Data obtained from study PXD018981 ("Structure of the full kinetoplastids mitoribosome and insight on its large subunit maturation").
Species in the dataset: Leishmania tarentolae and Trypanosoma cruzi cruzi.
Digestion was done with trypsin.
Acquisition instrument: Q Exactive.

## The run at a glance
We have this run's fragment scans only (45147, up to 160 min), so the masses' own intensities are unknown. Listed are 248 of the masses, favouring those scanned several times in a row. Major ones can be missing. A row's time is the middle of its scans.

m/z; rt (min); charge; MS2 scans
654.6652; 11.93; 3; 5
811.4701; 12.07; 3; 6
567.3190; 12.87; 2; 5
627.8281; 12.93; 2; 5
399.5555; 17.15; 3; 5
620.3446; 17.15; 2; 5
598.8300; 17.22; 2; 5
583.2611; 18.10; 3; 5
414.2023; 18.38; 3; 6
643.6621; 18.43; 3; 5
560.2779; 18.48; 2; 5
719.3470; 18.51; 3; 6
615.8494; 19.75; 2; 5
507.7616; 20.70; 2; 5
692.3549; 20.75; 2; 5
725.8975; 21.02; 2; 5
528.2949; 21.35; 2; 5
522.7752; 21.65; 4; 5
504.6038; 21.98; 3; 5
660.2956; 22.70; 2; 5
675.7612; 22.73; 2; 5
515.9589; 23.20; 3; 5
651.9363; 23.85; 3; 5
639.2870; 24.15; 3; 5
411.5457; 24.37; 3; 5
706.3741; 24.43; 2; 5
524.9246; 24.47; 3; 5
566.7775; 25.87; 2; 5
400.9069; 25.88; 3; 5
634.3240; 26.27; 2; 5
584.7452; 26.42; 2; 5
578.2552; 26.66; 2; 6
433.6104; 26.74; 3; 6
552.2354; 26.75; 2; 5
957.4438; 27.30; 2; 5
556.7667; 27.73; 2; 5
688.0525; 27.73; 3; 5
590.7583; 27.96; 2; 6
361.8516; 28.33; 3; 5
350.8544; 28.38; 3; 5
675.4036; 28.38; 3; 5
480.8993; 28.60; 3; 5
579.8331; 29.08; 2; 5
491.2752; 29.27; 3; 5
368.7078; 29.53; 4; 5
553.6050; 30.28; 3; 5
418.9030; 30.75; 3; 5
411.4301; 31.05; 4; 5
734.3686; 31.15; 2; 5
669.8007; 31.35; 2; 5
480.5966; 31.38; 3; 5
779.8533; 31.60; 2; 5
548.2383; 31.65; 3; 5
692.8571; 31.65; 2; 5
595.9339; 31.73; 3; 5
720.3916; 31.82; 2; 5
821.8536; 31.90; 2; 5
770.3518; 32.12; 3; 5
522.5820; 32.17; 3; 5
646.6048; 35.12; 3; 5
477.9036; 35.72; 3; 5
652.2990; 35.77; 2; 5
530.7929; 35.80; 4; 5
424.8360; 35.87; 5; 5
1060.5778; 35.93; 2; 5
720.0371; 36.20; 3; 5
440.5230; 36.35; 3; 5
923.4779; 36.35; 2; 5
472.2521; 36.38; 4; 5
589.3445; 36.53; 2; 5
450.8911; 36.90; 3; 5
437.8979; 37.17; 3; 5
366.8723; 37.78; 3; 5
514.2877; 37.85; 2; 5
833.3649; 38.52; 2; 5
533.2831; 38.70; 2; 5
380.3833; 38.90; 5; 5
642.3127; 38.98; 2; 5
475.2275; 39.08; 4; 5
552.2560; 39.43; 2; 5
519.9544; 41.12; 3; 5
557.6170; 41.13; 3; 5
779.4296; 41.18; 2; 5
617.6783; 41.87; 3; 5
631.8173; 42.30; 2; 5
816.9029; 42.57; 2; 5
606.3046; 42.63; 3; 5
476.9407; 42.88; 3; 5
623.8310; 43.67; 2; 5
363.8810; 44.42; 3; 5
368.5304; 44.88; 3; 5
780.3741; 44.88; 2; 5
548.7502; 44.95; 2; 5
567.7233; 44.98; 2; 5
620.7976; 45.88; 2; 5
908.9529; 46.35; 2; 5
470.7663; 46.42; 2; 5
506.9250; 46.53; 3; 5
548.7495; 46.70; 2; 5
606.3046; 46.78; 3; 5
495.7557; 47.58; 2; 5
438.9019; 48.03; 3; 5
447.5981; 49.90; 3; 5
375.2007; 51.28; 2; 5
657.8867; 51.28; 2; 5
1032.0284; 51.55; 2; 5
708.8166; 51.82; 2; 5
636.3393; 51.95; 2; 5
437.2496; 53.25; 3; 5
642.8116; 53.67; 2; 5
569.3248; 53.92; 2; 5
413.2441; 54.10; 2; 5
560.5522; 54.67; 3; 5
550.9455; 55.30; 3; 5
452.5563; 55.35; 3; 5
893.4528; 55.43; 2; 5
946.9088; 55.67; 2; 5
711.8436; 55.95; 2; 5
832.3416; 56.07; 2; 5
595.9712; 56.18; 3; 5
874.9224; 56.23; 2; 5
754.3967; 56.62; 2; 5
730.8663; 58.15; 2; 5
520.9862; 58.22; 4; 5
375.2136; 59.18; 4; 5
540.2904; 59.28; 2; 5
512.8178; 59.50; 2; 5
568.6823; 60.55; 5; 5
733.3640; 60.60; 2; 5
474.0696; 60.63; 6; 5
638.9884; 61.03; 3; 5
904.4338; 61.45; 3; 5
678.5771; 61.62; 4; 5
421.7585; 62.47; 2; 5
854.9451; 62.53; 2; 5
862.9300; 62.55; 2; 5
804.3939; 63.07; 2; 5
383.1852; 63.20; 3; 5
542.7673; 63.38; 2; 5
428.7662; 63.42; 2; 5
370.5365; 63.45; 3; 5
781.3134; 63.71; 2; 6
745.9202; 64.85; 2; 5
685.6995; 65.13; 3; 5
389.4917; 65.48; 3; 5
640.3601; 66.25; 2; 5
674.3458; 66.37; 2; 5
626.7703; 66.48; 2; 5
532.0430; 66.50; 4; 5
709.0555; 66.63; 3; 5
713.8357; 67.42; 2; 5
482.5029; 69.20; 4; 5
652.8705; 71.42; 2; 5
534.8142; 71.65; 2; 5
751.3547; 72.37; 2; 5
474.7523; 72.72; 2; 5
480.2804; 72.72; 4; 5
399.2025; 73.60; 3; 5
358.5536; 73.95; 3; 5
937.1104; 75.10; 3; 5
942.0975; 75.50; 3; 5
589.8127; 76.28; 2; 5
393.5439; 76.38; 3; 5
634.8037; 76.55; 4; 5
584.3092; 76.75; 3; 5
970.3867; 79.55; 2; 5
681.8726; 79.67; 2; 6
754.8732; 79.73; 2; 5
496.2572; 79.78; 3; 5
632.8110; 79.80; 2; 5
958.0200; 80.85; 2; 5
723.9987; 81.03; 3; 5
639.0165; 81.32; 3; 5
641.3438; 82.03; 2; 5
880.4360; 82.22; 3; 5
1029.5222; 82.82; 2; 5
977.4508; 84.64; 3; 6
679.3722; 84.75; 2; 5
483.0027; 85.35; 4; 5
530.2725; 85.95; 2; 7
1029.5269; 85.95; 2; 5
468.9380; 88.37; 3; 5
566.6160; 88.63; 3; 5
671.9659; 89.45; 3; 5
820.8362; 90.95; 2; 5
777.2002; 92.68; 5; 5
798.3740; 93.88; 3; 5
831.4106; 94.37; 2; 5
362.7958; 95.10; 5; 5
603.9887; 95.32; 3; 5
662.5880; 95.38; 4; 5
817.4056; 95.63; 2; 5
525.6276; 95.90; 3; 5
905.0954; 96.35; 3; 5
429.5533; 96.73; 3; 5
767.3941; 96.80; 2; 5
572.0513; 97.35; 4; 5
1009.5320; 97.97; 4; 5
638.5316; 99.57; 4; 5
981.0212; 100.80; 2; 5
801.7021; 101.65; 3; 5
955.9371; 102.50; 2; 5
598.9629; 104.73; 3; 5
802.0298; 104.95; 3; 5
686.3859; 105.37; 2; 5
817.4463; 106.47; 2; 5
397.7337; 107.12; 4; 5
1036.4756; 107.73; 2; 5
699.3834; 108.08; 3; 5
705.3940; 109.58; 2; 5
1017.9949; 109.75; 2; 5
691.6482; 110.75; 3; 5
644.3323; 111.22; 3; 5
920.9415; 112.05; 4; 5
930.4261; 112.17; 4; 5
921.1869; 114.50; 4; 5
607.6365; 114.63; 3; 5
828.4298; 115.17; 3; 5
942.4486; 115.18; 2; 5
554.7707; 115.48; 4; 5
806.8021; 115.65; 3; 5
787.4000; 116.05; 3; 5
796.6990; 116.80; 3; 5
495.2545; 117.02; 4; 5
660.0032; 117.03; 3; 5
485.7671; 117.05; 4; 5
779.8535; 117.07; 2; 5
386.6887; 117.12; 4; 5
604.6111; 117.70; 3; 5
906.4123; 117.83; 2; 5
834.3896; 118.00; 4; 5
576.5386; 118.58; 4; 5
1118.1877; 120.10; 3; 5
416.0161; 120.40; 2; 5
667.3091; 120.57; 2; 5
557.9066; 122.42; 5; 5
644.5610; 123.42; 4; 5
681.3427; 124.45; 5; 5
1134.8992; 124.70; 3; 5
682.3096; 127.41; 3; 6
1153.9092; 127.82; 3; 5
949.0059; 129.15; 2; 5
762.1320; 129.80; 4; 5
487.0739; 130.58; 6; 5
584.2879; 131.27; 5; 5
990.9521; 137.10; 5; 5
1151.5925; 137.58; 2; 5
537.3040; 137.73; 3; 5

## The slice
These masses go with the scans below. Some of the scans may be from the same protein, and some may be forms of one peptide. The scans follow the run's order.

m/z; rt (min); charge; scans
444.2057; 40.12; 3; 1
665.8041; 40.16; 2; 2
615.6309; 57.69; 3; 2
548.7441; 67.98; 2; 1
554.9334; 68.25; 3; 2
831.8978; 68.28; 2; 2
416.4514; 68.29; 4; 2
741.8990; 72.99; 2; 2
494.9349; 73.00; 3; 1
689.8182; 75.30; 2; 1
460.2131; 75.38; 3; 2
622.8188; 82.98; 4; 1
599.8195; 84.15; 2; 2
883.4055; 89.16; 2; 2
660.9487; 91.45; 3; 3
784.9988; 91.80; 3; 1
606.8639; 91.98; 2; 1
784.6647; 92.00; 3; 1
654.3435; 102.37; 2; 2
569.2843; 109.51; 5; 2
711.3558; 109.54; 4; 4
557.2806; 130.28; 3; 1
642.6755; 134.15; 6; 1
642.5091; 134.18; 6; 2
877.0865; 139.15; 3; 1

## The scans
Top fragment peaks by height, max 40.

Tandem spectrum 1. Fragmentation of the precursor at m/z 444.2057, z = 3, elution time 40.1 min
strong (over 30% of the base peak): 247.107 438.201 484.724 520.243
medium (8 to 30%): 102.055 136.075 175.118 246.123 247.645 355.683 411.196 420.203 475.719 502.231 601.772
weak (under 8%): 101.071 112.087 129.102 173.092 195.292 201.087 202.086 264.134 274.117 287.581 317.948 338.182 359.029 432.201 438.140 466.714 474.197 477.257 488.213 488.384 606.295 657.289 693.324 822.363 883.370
Proposed sequence: QYAEESERYR
Confidence: very strong
Assigned peaks: 101.071 is a1+ | 102.055 is imm. E | 112.087 is imm. R-NH3 | 136.075 is imm. Y | 173.092 is int(AE-CO) | 175.118 is y1+ | 201.087 is int(AE) | 247.645 is y3++ | 264.134 is a2+ | 274.117 is b2-H2O+ | 338.182 is y2+ | 355.683 is y5++ | 411.196 is y6-H2O++ | 420.203 is y6++ | 438.201 is precursor-H2O+++ | 474.197 is b4-H2O+ | 475.719 is y7-H2O++ | 477.257 is y3-NH3+ | 484.724 is y7++ | 488.213 is b8-H2O++ | 520.243 is y8++ | 601.772 is y9++ | 606.295 is y4-NH3+ | 693.324 is y5-NH3+

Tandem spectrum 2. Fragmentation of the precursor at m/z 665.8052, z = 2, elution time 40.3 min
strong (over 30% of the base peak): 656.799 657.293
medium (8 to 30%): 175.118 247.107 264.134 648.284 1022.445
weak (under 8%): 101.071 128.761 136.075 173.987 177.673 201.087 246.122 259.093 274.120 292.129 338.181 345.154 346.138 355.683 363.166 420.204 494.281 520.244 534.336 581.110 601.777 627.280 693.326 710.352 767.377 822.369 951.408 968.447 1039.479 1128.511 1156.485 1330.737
Same neutral mass as scan 1, at another charge and at about the same time. The peaks in common include that scan's y1+, y2+, y5++, y6++, y8++ and y9++.
Proposed sequence: QYAEESERYR
Confidence: very strong
Assigned peaks: 101.071 is a1+ | 136.075 is imm. Y | 175.118 is y1+ | 201.087 is int(AE) | 259.093 is int(EE) | 264.134 is a2+ | 274.120 is b2-H2O+ | 292.129 is b2+ | 338.181 is y2+ | 345.154 is b3-H2O+ | 346.138 is b3-NH3+ | 355.683 is y5++ | 363.166 is b3+ | 420.204 is y6++ | 494.281 is y3+ | 520.244 is y8++ | 601.777 is y9++ | 656.799 is precursor-H2O++ | 657.293 is precursor-NH3++ | 693.326 is y5-NH3+ | 710.352 is y5+ | 822.369 is y6-NH3+ | 951.408 is y7-NH3+ | 968.447 is y7+ | 1022.445 is y8-NH3+ | 1039.479 is y8+ | 1156.485 is b9+

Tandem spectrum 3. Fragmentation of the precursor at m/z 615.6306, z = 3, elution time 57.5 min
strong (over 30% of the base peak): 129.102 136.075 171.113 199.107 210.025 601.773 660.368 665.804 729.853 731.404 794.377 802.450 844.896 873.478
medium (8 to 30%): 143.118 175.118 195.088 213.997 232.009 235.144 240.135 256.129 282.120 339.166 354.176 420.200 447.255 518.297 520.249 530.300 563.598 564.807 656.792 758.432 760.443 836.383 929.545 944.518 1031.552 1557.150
Compared with scan 2, the neutral mass is about 514.27 Da heavier. Shared peaks include scan 2's y1+, y6++, y8++ and y9++.
Proposed sequence: GVTEKQYAEESERYR
Confidence: very strong
Assigned peaks: 129.102 is a2+ | 136.075 is imm. Y | 175.118 is y1+ | 240.135 is b3-H2O+ | 420.200 is y6++ | 520.249 is y8++ | 563.598 is y13+++ | 601.773 is y9++ | 656.792 is y10-H2O++ | 665.804 is y10++ | 729.853 is y11++ | 794.377 is y12++ | 836.383 is y13-NH3++ | 844.896 is y13++

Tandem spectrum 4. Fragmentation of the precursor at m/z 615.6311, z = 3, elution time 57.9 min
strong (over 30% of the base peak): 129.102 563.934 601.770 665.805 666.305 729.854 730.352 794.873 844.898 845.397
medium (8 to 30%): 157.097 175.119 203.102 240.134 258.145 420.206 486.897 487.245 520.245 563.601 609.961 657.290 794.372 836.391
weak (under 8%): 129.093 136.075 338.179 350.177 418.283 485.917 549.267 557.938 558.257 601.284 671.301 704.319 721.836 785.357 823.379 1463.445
The same precursor as scan 3 and at about the same time. The peaks in common include scan 3's y6++, y8++, y9++, y10++, y11++, y12++, y13++ and y13+++.
Proposed sequence: GVTEKQYAEESERYR
Confidence: very strong
Assigned peaks: 129.102 is a2+ | 136.075 is imm. Y | 157.097 is b2+ | 175.119 is y1+ | 240.134 is b3-H2O+ | 258.145 is b3+ | 338.179 is y2+ | 420.206 is y6++ | 520.245 is y8++ | 549.267 is int(EKQY) | 563.601 is y13+++ | 601.770 is y9++ | 609.961 is precursor-NH3+++ | 657.290 is y10-NH3++ | 665.805 is y10++ | 666.305 is y10++ iso1 | 729.854 is y11++ | 785.357 is y12-H2O++ | 794.372 is y12++ | 836.391 is y13-NH3++ | 844.898 is y13++

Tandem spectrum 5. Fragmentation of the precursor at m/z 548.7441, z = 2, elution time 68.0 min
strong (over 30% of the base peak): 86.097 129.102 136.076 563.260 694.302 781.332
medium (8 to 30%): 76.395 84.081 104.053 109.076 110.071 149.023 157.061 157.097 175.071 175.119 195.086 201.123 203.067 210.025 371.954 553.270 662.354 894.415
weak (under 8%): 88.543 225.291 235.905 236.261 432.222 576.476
Proposed sequence: SDLSMMQER
Confidence: moderate
Other candidates: SDISMMQER [very weak]
The I/L forms fit the peaks equally well.
Assigned peaks, assuming the first: 86.097 is imm. L/I | 104.053 is imm. M | 175.071 is a2+ | 175.119 is y1+ | 201.123 is int(LS) | 203.067 is b2+ | 432.222 is y3+ | 563.260 is y4+ | 694.302 is y5+ | 781.332 is y6+ | 894.415 is y7+

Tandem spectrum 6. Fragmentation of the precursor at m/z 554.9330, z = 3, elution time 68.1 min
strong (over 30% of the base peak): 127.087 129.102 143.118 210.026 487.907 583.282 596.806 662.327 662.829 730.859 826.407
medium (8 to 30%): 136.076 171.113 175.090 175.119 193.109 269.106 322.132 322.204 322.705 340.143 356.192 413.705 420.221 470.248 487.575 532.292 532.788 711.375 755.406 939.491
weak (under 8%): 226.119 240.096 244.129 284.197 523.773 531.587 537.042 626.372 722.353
Proposed sequence: AMHMEQYEALRQR
Confidence: very strong
Assigned peaks: 136.076 is imm. Y | 175.090 is a2+ | 175.119 is y1+ | 322.132 is b3-H2O+ | 322.204 is y5++ | 340.143 is b3+ | 487.575 is y11+++ | 523.773 is y8-NH3++ | 532.292 is y8++ | 596.806 is y9++ | 626.372 is y5-NH3+ | 662.327 is y10++ | 662.829 is y10++ iso1 | 722.353 is y11-NH3++ | 730.859 is y11++

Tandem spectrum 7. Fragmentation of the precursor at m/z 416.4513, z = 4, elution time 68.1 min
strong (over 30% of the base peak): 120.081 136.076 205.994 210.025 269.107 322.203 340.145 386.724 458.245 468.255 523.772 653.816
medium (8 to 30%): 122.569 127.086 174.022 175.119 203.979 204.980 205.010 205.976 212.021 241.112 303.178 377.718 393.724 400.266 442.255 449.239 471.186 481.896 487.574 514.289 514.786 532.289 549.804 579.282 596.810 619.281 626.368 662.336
Same neutral mass as scan 6, in a different charge state and at about the same time. Shared peaks include scan 6's b3+, y1+, y5++, y8++, y9++, y10++ and y11+++.
Proposed sequence: AMHMEQYEALRQR
Confidence: very strong
Assigned peaks: 136.076 is imm. Y | 175.119 is y1+ | 241.112 is int(MH-CO) | 269.107 is int(MH) | 303.178 is y2+ | 322.203 is y5++ | 340.145 is b3+ | 377.718 is y6-H2O++ | 386.724 is y6++ | 442.255 is y3-NH3+ | 468.255 is y7++ | 471.186 is b4+ | 487.574 is y11+++ | 523.772 is y8-NH3++ | 532.289 is y8++ | 596.810 is y9++ | 626.368 is y5-NH3+ | 653.816 is y10-NH3++ | 662.336 is y10++

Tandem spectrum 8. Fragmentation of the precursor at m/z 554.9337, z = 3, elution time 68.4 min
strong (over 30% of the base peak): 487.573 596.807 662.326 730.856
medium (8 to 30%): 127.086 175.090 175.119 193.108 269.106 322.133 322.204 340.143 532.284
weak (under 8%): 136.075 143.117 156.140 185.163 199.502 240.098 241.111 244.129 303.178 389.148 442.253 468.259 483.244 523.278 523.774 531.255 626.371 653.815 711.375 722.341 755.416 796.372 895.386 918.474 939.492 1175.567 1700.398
The same precursor as scan 6 and at about the same time. Shared peaks include scan 6's b3+, y1+, y5++, y8++, y9++, y10++, y11++ and y11+++.
Proposed sequence: AMHMEQYEALRQR
Confidence: very strong
Assigned peaks: 136.075 is imm. Y | 175.090 is a2+ | 175.119 is y1+ | 241.111 is int(MH-CO) | 269.106 is int(MH) | 303.178 is y2+ | 322.133 is b3-H2O+ | 322.204 is y5++ | 340.143 is b3+ | 389.148 is int(MEQ) | 442.253 is y3-NH3+ | 468.259 is y7++ | 487.573 is y11+++ | 523.278 is y8-H2O++ | 523.774 is y8-NH3++ | 531.255 is y12+++ | 532.284 is y8++ | 596.807 is y9++ | 626.371 is y5-NH3+ | 653.815 is y10-NH3++ | 662.326 is y10++ | 722.341 is y11-NH3++ | 730.856 is y11++ | 755.416 is y6-NH3+ | 796.372 is y12++ | 918.474 is y7-NH3+

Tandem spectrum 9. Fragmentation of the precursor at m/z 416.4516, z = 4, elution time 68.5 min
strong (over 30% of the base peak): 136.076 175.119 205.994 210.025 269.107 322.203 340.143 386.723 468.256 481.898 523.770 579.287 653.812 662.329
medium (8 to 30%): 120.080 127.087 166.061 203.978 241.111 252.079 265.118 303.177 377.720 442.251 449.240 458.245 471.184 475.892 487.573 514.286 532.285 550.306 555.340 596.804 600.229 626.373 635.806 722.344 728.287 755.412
Same neutral mass as scan 6, in a different charge state and at about the same time. Recurring here: that scan's b3+, y1+, y5++, y8++, y9++, y10++ and y11+++.
Proposed sequence: AMHMEQYEALRQR
Confidence: very strong
Assigned peaks: 136.076 is imm. Y | 175.119 is y1+ | 241.111 is int(MH-CO) | 269.107 is int(MH) | 303.177 is y2+ | 322.203 is y5++ | 340.143 is b3+ | 377.720 is y6-H2O++ | 386.723 is y6++ | 442.251 is y3-NH3+ | 468.256 is y7++ | 471.184 is b4+ | 487.573 is y11+++ | 523.770 is y8-NH3++ | 532.285 is y8++ | 555.340 is y4-NH3+ | 596.804 is y9++ | 600.229 is b5+ | 626.373 is y5-NH3+ | 653.812 is y10-NH3++ | 662.329 is y10++ | 722.344 is y11-NH3++ | 728.287 is b6+ | 755.412 is y6-NH3+

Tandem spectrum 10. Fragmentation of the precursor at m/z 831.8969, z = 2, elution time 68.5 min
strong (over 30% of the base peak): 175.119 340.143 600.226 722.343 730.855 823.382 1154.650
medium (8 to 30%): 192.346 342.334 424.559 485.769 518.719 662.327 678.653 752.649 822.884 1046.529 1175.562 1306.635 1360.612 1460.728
Same neutral mass as scan 8, in a different charge state and at about the same time. The peaks in common include scan 8's b3+, y1+, y10++ and y11++.
Proposed sequence: AMHMEQYEALRQR
Confidence: strong
Assigned peaks: 175.119 is y1+ | 340.143 is b3+ | 600.226 is b5+ | 662.327 is y10++ | 722.343 is y11-NH3++ | 730.855 is y11++ | 822.884 is precursor-H2O++ | 823.382 is precursor-NH3++ | 1046.529 is y8-NH3+ | 1360.612 is b11+

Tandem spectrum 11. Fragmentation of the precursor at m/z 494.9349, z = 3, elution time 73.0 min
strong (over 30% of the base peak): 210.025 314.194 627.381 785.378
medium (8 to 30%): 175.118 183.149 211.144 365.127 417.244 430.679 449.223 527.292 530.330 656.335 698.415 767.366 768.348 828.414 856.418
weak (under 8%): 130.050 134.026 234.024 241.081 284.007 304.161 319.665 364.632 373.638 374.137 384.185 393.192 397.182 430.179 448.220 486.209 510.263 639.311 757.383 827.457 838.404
Proposed sequence: QRELEEAPLIER
Confidence: very strong
Assigned peaks: 175.118 is y1+ | 183.149 is int(PL-CO) | 211.144 is int(PL) | 304.161 is y2+ | 314.194 is y5++ | 319.665 is b5-H2O++ | 384.185 is b6-H2O++ | 393.192 is b6++ | 397.182 is b3-NH3+ | 417.244 is y3+ | 510.263 is b4-NH3+ | 527.292 is b4+ | 530.330 is y4+ | 627.381 is y5+ | 639.311 is b5-NH3+ | 656.335 is b5+ | 698.415 is y6+ | 757.383 is a6+ | 767.366 is b6-H2O+ | 768.348 is b6-NH3+ | 785.378 is b6+ | 827.457 is y7+ | 828.414 is a7+ | 838.404 is b7-H2O+ | 856.418 is b7+

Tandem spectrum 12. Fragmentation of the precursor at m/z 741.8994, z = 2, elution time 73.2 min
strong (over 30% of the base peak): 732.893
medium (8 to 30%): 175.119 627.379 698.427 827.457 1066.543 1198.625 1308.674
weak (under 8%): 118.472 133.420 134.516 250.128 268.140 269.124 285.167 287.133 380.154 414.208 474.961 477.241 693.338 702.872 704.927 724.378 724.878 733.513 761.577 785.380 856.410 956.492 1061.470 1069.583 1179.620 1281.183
The same neutral mass as scan 11, in a different charge state and at about the same time. The peaks in common include that scan's b6+, b7+, y1+, y5+, y6+ and y7+.
Proposed sequence: QRELEEAPLIER
Confidence: very strong
Assigned peaks: 175.119 is y1+ | 268.140 is b2-NH3+ | 285.167 is b2+ | 287.133 is y2-NH3+ | 414.208 is b3+ | 477.241 is b8++ | 627.379 is y5+ | 698.427 is y6+ | 732.893 is precursor-H2O++ | 785.380 is b6+ | 827.457 is y7+ | 856.410 is b7+ | 956.492 is y8+ | 1066.543 is b9+ | 1069.583 is y9+ | 1179.620 is b10+ | 1198.625 is y10+ | 1308.674 is b11+

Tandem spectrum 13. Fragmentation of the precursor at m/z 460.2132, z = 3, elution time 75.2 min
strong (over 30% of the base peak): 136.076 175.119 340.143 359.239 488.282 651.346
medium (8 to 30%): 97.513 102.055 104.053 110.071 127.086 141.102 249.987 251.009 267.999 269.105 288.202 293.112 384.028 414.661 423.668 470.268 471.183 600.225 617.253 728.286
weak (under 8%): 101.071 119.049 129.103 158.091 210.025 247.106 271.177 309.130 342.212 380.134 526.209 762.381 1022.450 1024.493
Against scan 7, the neutral mass is about 284.16 Da lighter. Recurring here: scan 7's b3+, b4+ and y1+.
Proposed sequence: AMHMEQYEALR
Confidence: very strong
Assigned peaks: 101.071 is imm. Q | 102.055 is imm. E | 104.053 is imm. M | 110.071 is imm. H | 136.076 is imm. Y | 158.091 is y1-NH3+ | 175.119 is y1+ | 269.105 is int(MH) | 271.177 is y2-NH3+ | 288.202 is y2+ | 293.112 is int(YE) | 340.143 is b3+ | 342.212 is y3-NH3+ | 359.239 is y3+ | 470.268 is y4-H2O+ | 471.183 is b4+ | 488.282 is y4+ | 526.209 is int(HMEQ) | 600.225 is b5+ | 651.346 is y5+ | 728.286 is b6+ | 762.381 is y6-NH3+ | 1022.450 is y8-NH3+

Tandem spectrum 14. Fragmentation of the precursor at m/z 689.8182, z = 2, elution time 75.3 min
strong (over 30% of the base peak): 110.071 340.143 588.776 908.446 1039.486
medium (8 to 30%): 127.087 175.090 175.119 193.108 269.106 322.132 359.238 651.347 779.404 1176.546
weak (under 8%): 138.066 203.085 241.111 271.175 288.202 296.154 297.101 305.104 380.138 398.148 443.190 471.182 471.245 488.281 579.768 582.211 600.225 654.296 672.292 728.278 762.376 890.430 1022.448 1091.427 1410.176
The same neutral mass as scan 13, at another charge and at about the same time. Shared peaks include scan 13's b4+, b5+, b6+, y1+, y2+, y3+, y4+ and y5+.
Proposed sequence: AMHMEQYEALR
Confidence: very strong
Assigned peaks: 110.071 is imm. H | 175.090 is a2+ | 175.119 is y1+ | 203.085 is b2+ | 241.111 is int(MH-CO) | 269.106 is int(MH) | 271.175 is y2-NH3+ | 288.202 is y2+ | 322.132 is b3-H2O+ | 340.143 is b3+ | 359.238 is y3+ | 380.138 is int(HME-H2O) | 398.148 is int(HME) | 443.190 is a4+ | 471.182 is b4+ | 488.281 is y4+ | 579.768 is y9-H2O++ | 582.211 is b5-H2O+ | 588.776 is y9++ | 600.225 is b5+ | 651.347 is y5+ | 654.296 is y10++ | 728.278 is b6+ | 762.376 is y6-NH3+ | 779.404 is y6+ | 890.430 is y7-H2O+ | 908.446 is y7+ | 1039.486 is y8+ | 1091.427 is b9+ | 1176.546 is y9+

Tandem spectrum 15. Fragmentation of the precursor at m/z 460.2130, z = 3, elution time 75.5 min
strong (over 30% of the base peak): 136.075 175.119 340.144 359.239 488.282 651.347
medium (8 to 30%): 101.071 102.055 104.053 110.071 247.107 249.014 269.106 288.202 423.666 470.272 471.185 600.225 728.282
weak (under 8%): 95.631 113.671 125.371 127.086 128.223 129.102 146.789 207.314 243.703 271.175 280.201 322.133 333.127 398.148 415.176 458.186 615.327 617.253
Same precursor as scan 13 and at about the same time. The peaks in common include that scan's b4+, b5+, b6+, y1+, y2+, y3+, y4+ and y5+.
Proposed sequence: AMHMEQYEALR
Confidence: very strong
Assigned peaks: 101.071 is imm. Q | 102.055 is imm. E | 104.053 is imm. M | 110.071 is imm. H | 136.075 is imm. Y | 175.119 is y1+ | 269.106 is int(MH) | 271.175 is y2-NH3+ | 288.202 is y2+ | 322.133 is b3-H2O+ | 340.144 is b3+ | 359.239 is y3+ | 398.148 is int(HME) | 470.272 is y4-H2O+ | 471.185 is b4+ | 488.282 is y4+ | 600.225 is b5+ | 651.347 is y5+ | 728.282 is b6+

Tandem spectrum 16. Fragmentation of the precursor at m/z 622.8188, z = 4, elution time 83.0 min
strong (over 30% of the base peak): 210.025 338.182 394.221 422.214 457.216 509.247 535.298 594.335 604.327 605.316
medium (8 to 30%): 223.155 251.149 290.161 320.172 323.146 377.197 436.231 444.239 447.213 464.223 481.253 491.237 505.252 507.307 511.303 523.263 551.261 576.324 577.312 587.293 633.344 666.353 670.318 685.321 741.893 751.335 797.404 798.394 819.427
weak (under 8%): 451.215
Proposed sequence: unknown

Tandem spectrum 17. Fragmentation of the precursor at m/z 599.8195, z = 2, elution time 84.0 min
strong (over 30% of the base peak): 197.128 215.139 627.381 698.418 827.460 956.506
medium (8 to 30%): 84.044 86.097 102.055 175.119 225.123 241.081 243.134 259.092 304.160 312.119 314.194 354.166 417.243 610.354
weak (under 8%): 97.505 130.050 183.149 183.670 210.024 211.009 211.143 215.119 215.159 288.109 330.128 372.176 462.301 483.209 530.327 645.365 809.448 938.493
Against scan 11, this peptide measures about 284.16 Da lighter. The peaks in common include that scan's y1+, y2+, y3+, y4+, y5+, y5++, y6+ and y7+. Moved by the same mass: that scan's b4+ to 243.134 (b2+ here), b5+ to 372.176 (b3+ here).
Proposed sequence: ELEEAPLIER
Confidence: very strong
Assigned peaks: 84.044 is imm. E-H2O | 86.097 is imm. L/I | 102.055 is a1+ | 175.119 is y1+ | 183.149 is int(PL-CO) | 211.143 is int(PL) | 215.139 is a2+ | 225.123 is b2-H2O+ | 241.081 is int(EE-H2O) | 243.134 is b2+ | 259.092 is int(EE) | 304.160 is y2+ | 312.119 is int(EEA-H2O) | 314.194 is y5++ | 330.128 is int(EEA) | 354.166 is b3-H2O+ | 372.176 is b3+ | 417.243 is y3+ | 483.209 is b4-H2O+ | 530.327 is y4+ | 610.354 is y5-NH3+ | 627.381 is y5+ | 698.418 is y6+ | 809.448 is y7-H2O+ | 827.460 is y7+ | 938.493 is y8-H2O+ | 956.506 is y8+

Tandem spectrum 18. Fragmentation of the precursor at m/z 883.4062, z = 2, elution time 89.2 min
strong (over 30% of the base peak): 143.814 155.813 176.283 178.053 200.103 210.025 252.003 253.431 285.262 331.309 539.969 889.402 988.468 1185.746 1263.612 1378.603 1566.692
Proposed sequence: AQSTDFQVNEIDAN[Deamidated]GR
Confidence: moderate
Other candidates: AQSTDFQVN[Deamidated]EIDANGR [very weak]
Same sequence; the site is what is uncertain.
Assigned peaks, assuming the first: 200.103 is b2+ | 889.402 is y8+ | 988.468 is y9+ | 1263.612 is y11+ | 1378.603 is y12+ | 1566.692 is y14+

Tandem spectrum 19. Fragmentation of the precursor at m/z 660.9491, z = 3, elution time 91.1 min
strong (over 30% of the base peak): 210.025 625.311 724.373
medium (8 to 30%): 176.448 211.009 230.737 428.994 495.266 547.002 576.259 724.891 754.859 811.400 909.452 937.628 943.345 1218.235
Proposed sequence: GHQMDEGGMEGQVYWTR
Confidence: strong
Assigned peaks: 576.259 is y9-H2O++ | 625.311 is y4+ | 724.373 is y5+ | 909.452 is y7+ | 943.345 is b9+

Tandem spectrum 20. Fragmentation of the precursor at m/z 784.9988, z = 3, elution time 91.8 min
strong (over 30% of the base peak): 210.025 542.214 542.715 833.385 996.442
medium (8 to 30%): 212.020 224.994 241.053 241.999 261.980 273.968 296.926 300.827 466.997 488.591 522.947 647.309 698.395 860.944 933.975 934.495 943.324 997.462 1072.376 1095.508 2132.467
Proposed sequence: GHQMDEGGMEGQVYWTRDGAQ via the M+1 peak
Confidence: strong
Assigned peaks: 647.309 is y6+ | 833.385 is y7+ | 943.324 is b9+ | 996.442 is y8+ | 1072.376 is b10+ | 1095.508 is y9+

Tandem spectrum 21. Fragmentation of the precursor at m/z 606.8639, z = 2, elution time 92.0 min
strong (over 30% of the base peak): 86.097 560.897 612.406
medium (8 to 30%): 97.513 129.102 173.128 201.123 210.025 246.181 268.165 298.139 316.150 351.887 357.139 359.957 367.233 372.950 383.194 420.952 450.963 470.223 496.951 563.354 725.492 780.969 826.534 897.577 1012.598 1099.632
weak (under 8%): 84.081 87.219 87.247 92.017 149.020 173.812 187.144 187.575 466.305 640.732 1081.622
Proposed sequence: LSDATLPVAVVK
Confidence: very strong
Assigned peaks: 84.081 is imm. K-NH3 | 86.097 is imm. L/I | 129.102 is y1-H2O+ | 173.128 is a2+ | 201.123 is b2+ | 246.181 is y2+ | 268.165 is int(PVA) | 298.139 is b3-H2O+ | 316.150 is b3+ | 367.233 is int(PVAV) | 470.223 is b5-H2O+ | 612.406 is y6+ | 725.492 is y7+ | 826.534 is y8+ | 897.577 is y9+ | 1012.598 is y10+ | 1081.622 is y11-H2O+ | 1099.632 is y11+

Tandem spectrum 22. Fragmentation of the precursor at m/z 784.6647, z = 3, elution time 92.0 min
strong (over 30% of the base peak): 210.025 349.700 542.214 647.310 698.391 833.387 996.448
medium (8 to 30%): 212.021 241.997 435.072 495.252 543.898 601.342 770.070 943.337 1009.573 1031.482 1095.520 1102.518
Compared with scan 19, the neutral mass is about 371.15 Da heavier. Shared peaks include scan 19's b9+. Shifted by that mass: scan 19's y4+ to 996.448 (y8+ here), y5+ to 1095.520 (y9+ here).
Proposed sequence: GHQMDEGGMEGQVYWTRDGAQ
Confidence: strong
Assigned peaks: 647.310 is y6+ | 833.387 is y7+ | 943.337 is b9+ | 996.448 is y8+ | 1095.520 is y9+

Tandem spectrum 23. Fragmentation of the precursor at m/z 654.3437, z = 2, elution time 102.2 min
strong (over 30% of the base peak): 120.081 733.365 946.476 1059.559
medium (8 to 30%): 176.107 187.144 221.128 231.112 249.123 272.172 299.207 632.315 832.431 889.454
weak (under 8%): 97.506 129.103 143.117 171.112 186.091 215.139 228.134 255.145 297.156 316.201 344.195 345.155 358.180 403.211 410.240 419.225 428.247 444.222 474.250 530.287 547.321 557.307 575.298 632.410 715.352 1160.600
Proposed sequence: FTLTPTPFMPR
Confidence: weak
Other candidates: FTTLPTPFMPR [very weak]
The peaks leave doubt about the order of one residue pair.
Assigned peaks, assuming the first: 120.081 is imm. F | 187.144 is int(TL-CO) | 215.139 is int(TL) | 221.128 is a2+ | 231.112 is b2-H2O+ | 249.123 is b2+ | 255.145 is y2-NH3+ | 272.172 is y2+ | 344.195 is b3-H2O+ | 403.211 is y3+ | 530.287 is y9++ | 946.476 is y8+ | 1059.559 is y9+ | 1160.600 is y10+

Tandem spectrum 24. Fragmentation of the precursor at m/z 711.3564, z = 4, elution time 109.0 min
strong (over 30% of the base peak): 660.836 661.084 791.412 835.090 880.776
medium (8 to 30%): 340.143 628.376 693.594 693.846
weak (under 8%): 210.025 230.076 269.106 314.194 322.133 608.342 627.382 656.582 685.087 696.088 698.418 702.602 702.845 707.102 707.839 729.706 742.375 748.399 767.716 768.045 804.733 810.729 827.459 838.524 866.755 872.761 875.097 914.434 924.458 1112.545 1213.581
Against scan 8, this peptide measures about 1179.62 Da heavier. Recurring here: that scan's b3+. Shifted by that mass, divided by the ion's charge: that scan's y11+++ to 880.776 (y21+++ here), y12+++ to 924.458 (y22+++ here).
Proposed sequence: AMHMEQYEALRQRELEEAPLIER
Confidence: strong
Assigned peaks: 269.106 is int(MH) | 314.194 is y5++ | 322.133 is b3-H2O+ | 340.143 is b3+ | 608.342 is y15+++ | 627.382 is y5+ | 660.836 is y21++++ | 661.084 is y21++++ iso1 | 693.594 is y22++++ | 693.846 is y22++++ iso1 | 698.418 is y6+ | 707.102 is precursor-NH3++++ | 748.399 is y18+++ | 791.412 is y19+++ | 827.459 is y7+ | 835.090 is y20+++ | 880.776 is y21+++ | 924.458 is y22+++ | 1213.581 is b20++

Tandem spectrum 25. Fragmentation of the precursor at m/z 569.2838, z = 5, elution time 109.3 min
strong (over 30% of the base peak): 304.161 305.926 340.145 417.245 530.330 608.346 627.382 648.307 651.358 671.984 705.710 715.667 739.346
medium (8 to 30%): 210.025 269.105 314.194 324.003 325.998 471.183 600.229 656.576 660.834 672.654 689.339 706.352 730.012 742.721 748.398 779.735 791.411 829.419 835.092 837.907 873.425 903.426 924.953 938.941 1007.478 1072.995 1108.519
Same neutral mass as scan 24, at another charge and at about the same time. Shared peaks include that scan's b3+, y5+, y5++, y15+++, y18+++, y19+++ and y20+++.
Proposed sequence: AMHMEQYEALRQRELEEAPLIER
Confidence: very strong
Assigned peaks: 269.105 is int(MH) | 304.161 is y2+ | 314.194 is y5++ | 340.145 is b3+ | 417.245 is y3+ | 471.183 is b4+ | 530.330 is y4+ | 600.229 is b5+ | 608.346 is y15+++ | 627.382 is y5+ | 651.358 is y16+++ | 672.654 is b16+++ | 705.710 is y17+++ | 715.667 is b17+++ | 739.346 is b18+++ | 748.398 is y18+++ | 791.411 is y19+++ | 835.092 is y20+++ | 1072.995 is b17++ | 1108.519 is b18++

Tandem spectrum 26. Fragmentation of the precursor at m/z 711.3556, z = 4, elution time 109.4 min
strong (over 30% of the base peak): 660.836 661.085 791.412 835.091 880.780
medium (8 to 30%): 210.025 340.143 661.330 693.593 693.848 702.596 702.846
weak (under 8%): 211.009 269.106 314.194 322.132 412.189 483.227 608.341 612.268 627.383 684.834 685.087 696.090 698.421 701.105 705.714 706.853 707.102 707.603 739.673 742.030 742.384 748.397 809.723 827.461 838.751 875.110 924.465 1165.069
Same precursor as scan 24 and at about the same time. Recurring here: that scan's y15+++, y18+++, y19+++, y20+++, y21+++, y21++++, y22+++ and y22++++.
Proposed sequence: AMHMEQYEALRQRELEEAPLIER
Confidence: strong
Assigned peaks: 269.106 is int(MH) | 314.194 is y5++ | 322.132 is b3-H2O+ | 340.143 is b3+ | 608.341 is y15+++ | 627.383 is y5+ | 660.836 is y21++++ | 661.085 is y21++++ iso1 | 661.330 is y21++++ iso2 | 693.593 is y22++++ | 693.848 is y22++++ iso1 | 698.421 is y6+ | 705.714 is y17+++ | 706.853 is precursor-H2O++++ | 707.102 is precursor-NH3++++ | 748.397 is y18+++ | 791.412 is y19+++ | 827.461 is y7+ | 835.091 is y20+++ | 880.780 is y21+++ | 924.465 is y22+++

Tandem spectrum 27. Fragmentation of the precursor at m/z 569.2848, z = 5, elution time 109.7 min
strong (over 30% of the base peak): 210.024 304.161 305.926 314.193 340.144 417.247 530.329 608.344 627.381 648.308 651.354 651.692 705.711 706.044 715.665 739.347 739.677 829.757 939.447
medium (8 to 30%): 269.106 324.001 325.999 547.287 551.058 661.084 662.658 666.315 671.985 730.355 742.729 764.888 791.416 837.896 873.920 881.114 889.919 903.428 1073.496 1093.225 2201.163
Same precursor as scan 25 and at about the same time. Shared peaks include scan 25's y3+, y4+, y5+, y5++, y15+++, y16+++, y17+++ and y19+++.
Proposed sequence: AMHMEQYEALRQRELEEAPLIER
Confidence: strong
Assigned peaks: 269.106 is int(MH) | 304.161 is y2+ | 314.193 is y5++ | 340.144 is b3+ | 417.247 is y3+ | 530.329 is y4+ | 608.344 is y15+++ | 627.381 is y5+ | 651.354 is y16+++ | 651.692 is y16+++ iso1 | 705.711 is y17+++ | 706.044 is y17+++ iso1 | 715.665 is b17+++ | 739.347 is b18+++ | 739.677 is b18+++ iso1 | 791.416 is y19+++

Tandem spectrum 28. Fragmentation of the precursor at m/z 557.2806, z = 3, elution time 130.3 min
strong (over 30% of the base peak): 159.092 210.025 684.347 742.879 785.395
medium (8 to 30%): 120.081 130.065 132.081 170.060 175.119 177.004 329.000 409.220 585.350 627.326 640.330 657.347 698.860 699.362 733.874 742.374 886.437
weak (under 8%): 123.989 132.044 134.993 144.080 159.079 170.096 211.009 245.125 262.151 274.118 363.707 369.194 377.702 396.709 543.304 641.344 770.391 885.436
Proposed sequence: WSLRNPMTGAFFSR
Confidence: very strong
Assigned peaks: 120.081 is imm. F | 159.092 is imm. W | 175.119 is y1+ | 245.125 is y2-NH3+ | 262.151 is y2+ | 274.118 is b2+ | 369.194 is b3-H2O+ | 377.702 is b6++ | 409.220 is y3+ | 543.304 is b4+ | 627.326 is y5+ | 657.347 is b5+ | 684.347 is y6+ | 698.860 is y12++ | 699.362 is y12++ iso1 | 742.374 is y13++ | 785.395 is y7+ | 885.436 is b7+

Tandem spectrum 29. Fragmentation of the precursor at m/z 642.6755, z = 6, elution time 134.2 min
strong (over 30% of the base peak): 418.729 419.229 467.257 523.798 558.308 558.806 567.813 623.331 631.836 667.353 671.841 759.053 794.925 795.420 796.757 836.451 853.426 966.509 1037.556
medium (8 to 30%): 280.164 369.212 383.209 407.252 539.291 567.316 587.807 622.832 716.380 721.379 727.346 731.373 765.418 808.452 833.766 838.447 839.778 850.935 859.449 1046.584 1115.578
Proposed sequence: LHRPNFAPLSEAQIEEGLKEPGLFHALWQASHPK via the M+3 peak
Confidence: very strong
Assigned peaks: 369.212 is int(APLS) | 383.209 is b6++ | 407.252 is b3+ | 418.729 is b7++ | 419.229 is b7++ iso1 | 467.257 is b8++ | 523.798 is b9++ | 539.291 is y5+ | 558.308 is b10-H2O++ | 558.806 is b10-NH3++ | 567.316 is b10++ | 567.813 is b10++ iso1 | 587.807 is y10++ | 622.832 is b11-H2O++ | 623.331 is b11-NH3++ | 631.836 is b11++ | 667.353 is y6+ | 731.373 is b13++ | 765.418 is b6+ | 794.925 is y14++ | 795.420 is y14++ iso1 | 836.451 is b7+ | 850.935 is y15-NH3++ | 853.426 is y7+ | 859.449 is y15++ | 966.509 is y8+ | 1037.556 is y9+ | 1046.584 is b9+ | 1115.578 is y30+++

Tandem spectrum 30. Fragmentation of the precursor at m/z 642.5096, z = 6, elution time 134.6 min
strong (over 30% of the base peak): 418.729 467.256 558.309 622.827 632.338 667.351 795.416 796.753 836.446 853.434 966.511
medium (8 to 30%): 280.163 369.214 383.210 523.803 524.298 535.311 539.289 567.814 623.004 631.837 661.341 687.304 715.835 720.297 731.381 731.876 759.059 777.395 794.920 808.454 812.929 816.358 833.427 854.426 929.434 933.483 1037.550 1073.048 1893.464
Proposed sequence: LHRPNFAPLSEAQIEEGLKEPGLFHALWQASHPK via the M+2 peak
Confidence: strong
Assigned peaks: 369.214 is int(APLS) | 383.210 is b6++ | 418.729 is b7++ | 467.256 is b8++ | 523.803 is b9++ | 539.289 is y5+ | 558.309 is b10-H2O++ | 622.827 is b11-H2O++ | 631.837 is b11++ | 632.338 is b11++ iso1 | 661.341 is y11++ | 667.351 is y6+ | 731.381 is b13++ | 731.876 is b13++ iso1 | 794.920 is y14++ | 795.416 is y14++ iso1 | 808.454 is a7+ | 836.446 is b7+ | 853.434 is y7+ | 966.511 is y8+ | 1037.550 is y9+

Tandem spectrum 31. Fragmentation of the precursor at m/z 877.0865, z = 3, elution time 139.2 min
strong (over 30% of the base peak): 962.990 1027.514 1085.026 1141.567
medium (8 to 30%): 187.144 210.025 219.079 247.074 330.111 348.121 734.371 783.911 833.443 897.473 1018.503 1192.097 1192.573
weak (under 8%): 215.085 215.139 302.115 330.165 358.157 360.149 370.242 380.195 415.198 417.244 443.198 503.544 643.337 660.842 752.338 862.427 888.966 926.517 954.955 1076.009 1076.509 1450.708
Proposed sequence: DMTLDEMQVVFMNYRLPEIER
Confidence: very strong
Assigned peaks: 187.144 is int(TL-CO) | 215.139 is int(TL) | 219.079 is a2+ | 247.074 is b2+ | 330.111 is b3-H2O+ | 330.165 is int(TLD) | 348.121 is b3+ | 358.157 is int(LDE) | 417.244 is y3+ | 443.198 is b4-H2O+ | 643.337 is y5+ | 660.842 is y10++ | 734.371 is y11++ | 783.911 is y12++ | 833.443 is y13++ | 888.966 is y14-NH3++ | 897.473 is y14++ | 962.990 is y15++ | 1018.503 is y16-H2O++ | 1027.514 is y16++ | 1076.009 is y17-H2O++ | 1076.509 is y17-NH3++ | 1085.026 is y17++ | 1141.567 is y18++ | 1192.097 is y19++ | 1450.708 is y11-NH3+

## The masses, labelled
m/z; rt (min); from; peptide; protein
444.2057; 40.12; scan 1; QYAEESERYR; Putative ribosomal protein L11 (A0A2V2WJ31)
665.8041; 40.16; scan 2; QYAEESERYR; Putative ribosomal protein L11 (A0A2V2WJ31)
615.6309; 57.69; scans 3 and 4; GVTEKQYAEESERYR; Putative ribosomal protein L11 (A0A2V2WJ31)
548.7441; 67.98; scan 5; SDLSMMQER (I or L uncertain); TRUD domain-containing protein (A0A2V2UW64)
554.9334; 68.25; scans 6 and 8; AMHMEQYEALRQR; Putative ribosomal protein L11 (A0A2V2WJ31)
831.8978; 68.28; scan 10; AMHMEQYEALRQR; Putative ribosomal protein L11 (A0A2V2WJ31)
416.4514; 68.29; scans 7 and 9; AMHMEQYEALRQR; Putative ribosomal protein L11 (A0A2V2WJ31)
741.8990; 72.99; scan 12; QRELEEAPLIER; Putative ribosomal protein L11 (A0A2V2WJ31)
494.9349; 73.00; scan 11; QRELEEAPLIER; Putative ribosomal protein L11 (A0A2V2WJ31)
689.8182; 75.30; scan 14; AMHMEQYEALR; Putative ribosomal protein L11 (A0A2V2WJ31)
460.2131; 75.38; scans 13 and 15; AMHMEQYEALR; Putative ribosomal protein L11 (A0A2V2WJ31)
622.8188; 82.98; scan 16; unassigned; -
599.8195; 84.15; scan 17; ELEEAPLIER; Putative ribosomal protein L11 (A0A2V2WJ31)
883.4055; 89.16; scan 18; AQSTDFQVNEIDAN[Deamidated]GR (site uncertain); TRUD domain-containing protein (A0A2V2UW64)
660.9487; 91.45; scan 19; GHQMDEGGMEGQVYWTR; Putative ribosomal protein L11 (A0A2V2WJ31)
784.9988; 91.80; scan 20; GHQMDEGGMEGQVYWTRDGAQ via the M+1 peak; Putative ribosomal protein L11 (A0A2V2WJ31)
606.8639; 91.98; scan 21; LSDATLPVAVVK; TRUD domain-containing protein (A0A2V2UW64)
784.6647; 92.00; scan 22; GHQMDEGGMEGQVYWTRDGAQ; Putative ribosomal protein L11 (A0A2V2WJ31)
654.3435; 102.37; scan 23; FTLTPTPFMPR (only a guess); -
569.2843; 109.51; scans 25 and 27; AMHMEQYEALRQRELEEAPLIER; Putative ribosomal protein L11 (A0A2V2WJ31)
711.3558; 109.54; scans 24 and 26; AMHMEQYEALRQRELEEAPLIER; Putative ribosomal protein L11 (A0A2V2WJ31)
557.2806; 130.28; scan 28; WSLRNPMTGAFFSR; TRUD domain-containing protein (A0A2V2UW64)
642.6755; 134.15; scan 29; LHRPNFAPLSEAQIEEGLKEPGLFHALWQASHPK via the M+3 peak; Putative ribosomal protein L11 (A0A2V2WJ31)
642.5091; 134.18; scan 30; LHRPNFAPLSEAQIEEGLKEPGLFHALWQASHPK via the M+2 peak; Putative ribosomal protein L11 (A0A2V2WJ31)
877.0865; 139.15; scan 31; DMTLDEMQVVFMNYRLPEIER; Putative ribosomal protein L11 (A0A2V2WJ31)

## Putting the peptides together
- Scans 1, 2, 3, 4, 6, 7, 8, 9, 10, 11, 12, 13, 14, 15, 17, 19, 20, 22, 24, 25, 26, 27, 29, 30 and 31: 11 peptides of Putative ribosomal protein L11 (C3747_136g83, A0A2V2WJ31, Trypanosoma cruzi). These scans cover residues 204-275 and 300-341 of its 341 residues.
- Scans 5, 18, 21 and 28: 4 peptides of TRUD domain-containing protein (C4B63_120g42, A0A2V2UW64, Trypanosoma cruzi). These scans cover residues 12-25, 54-81 and 523-531 of its 608 residues.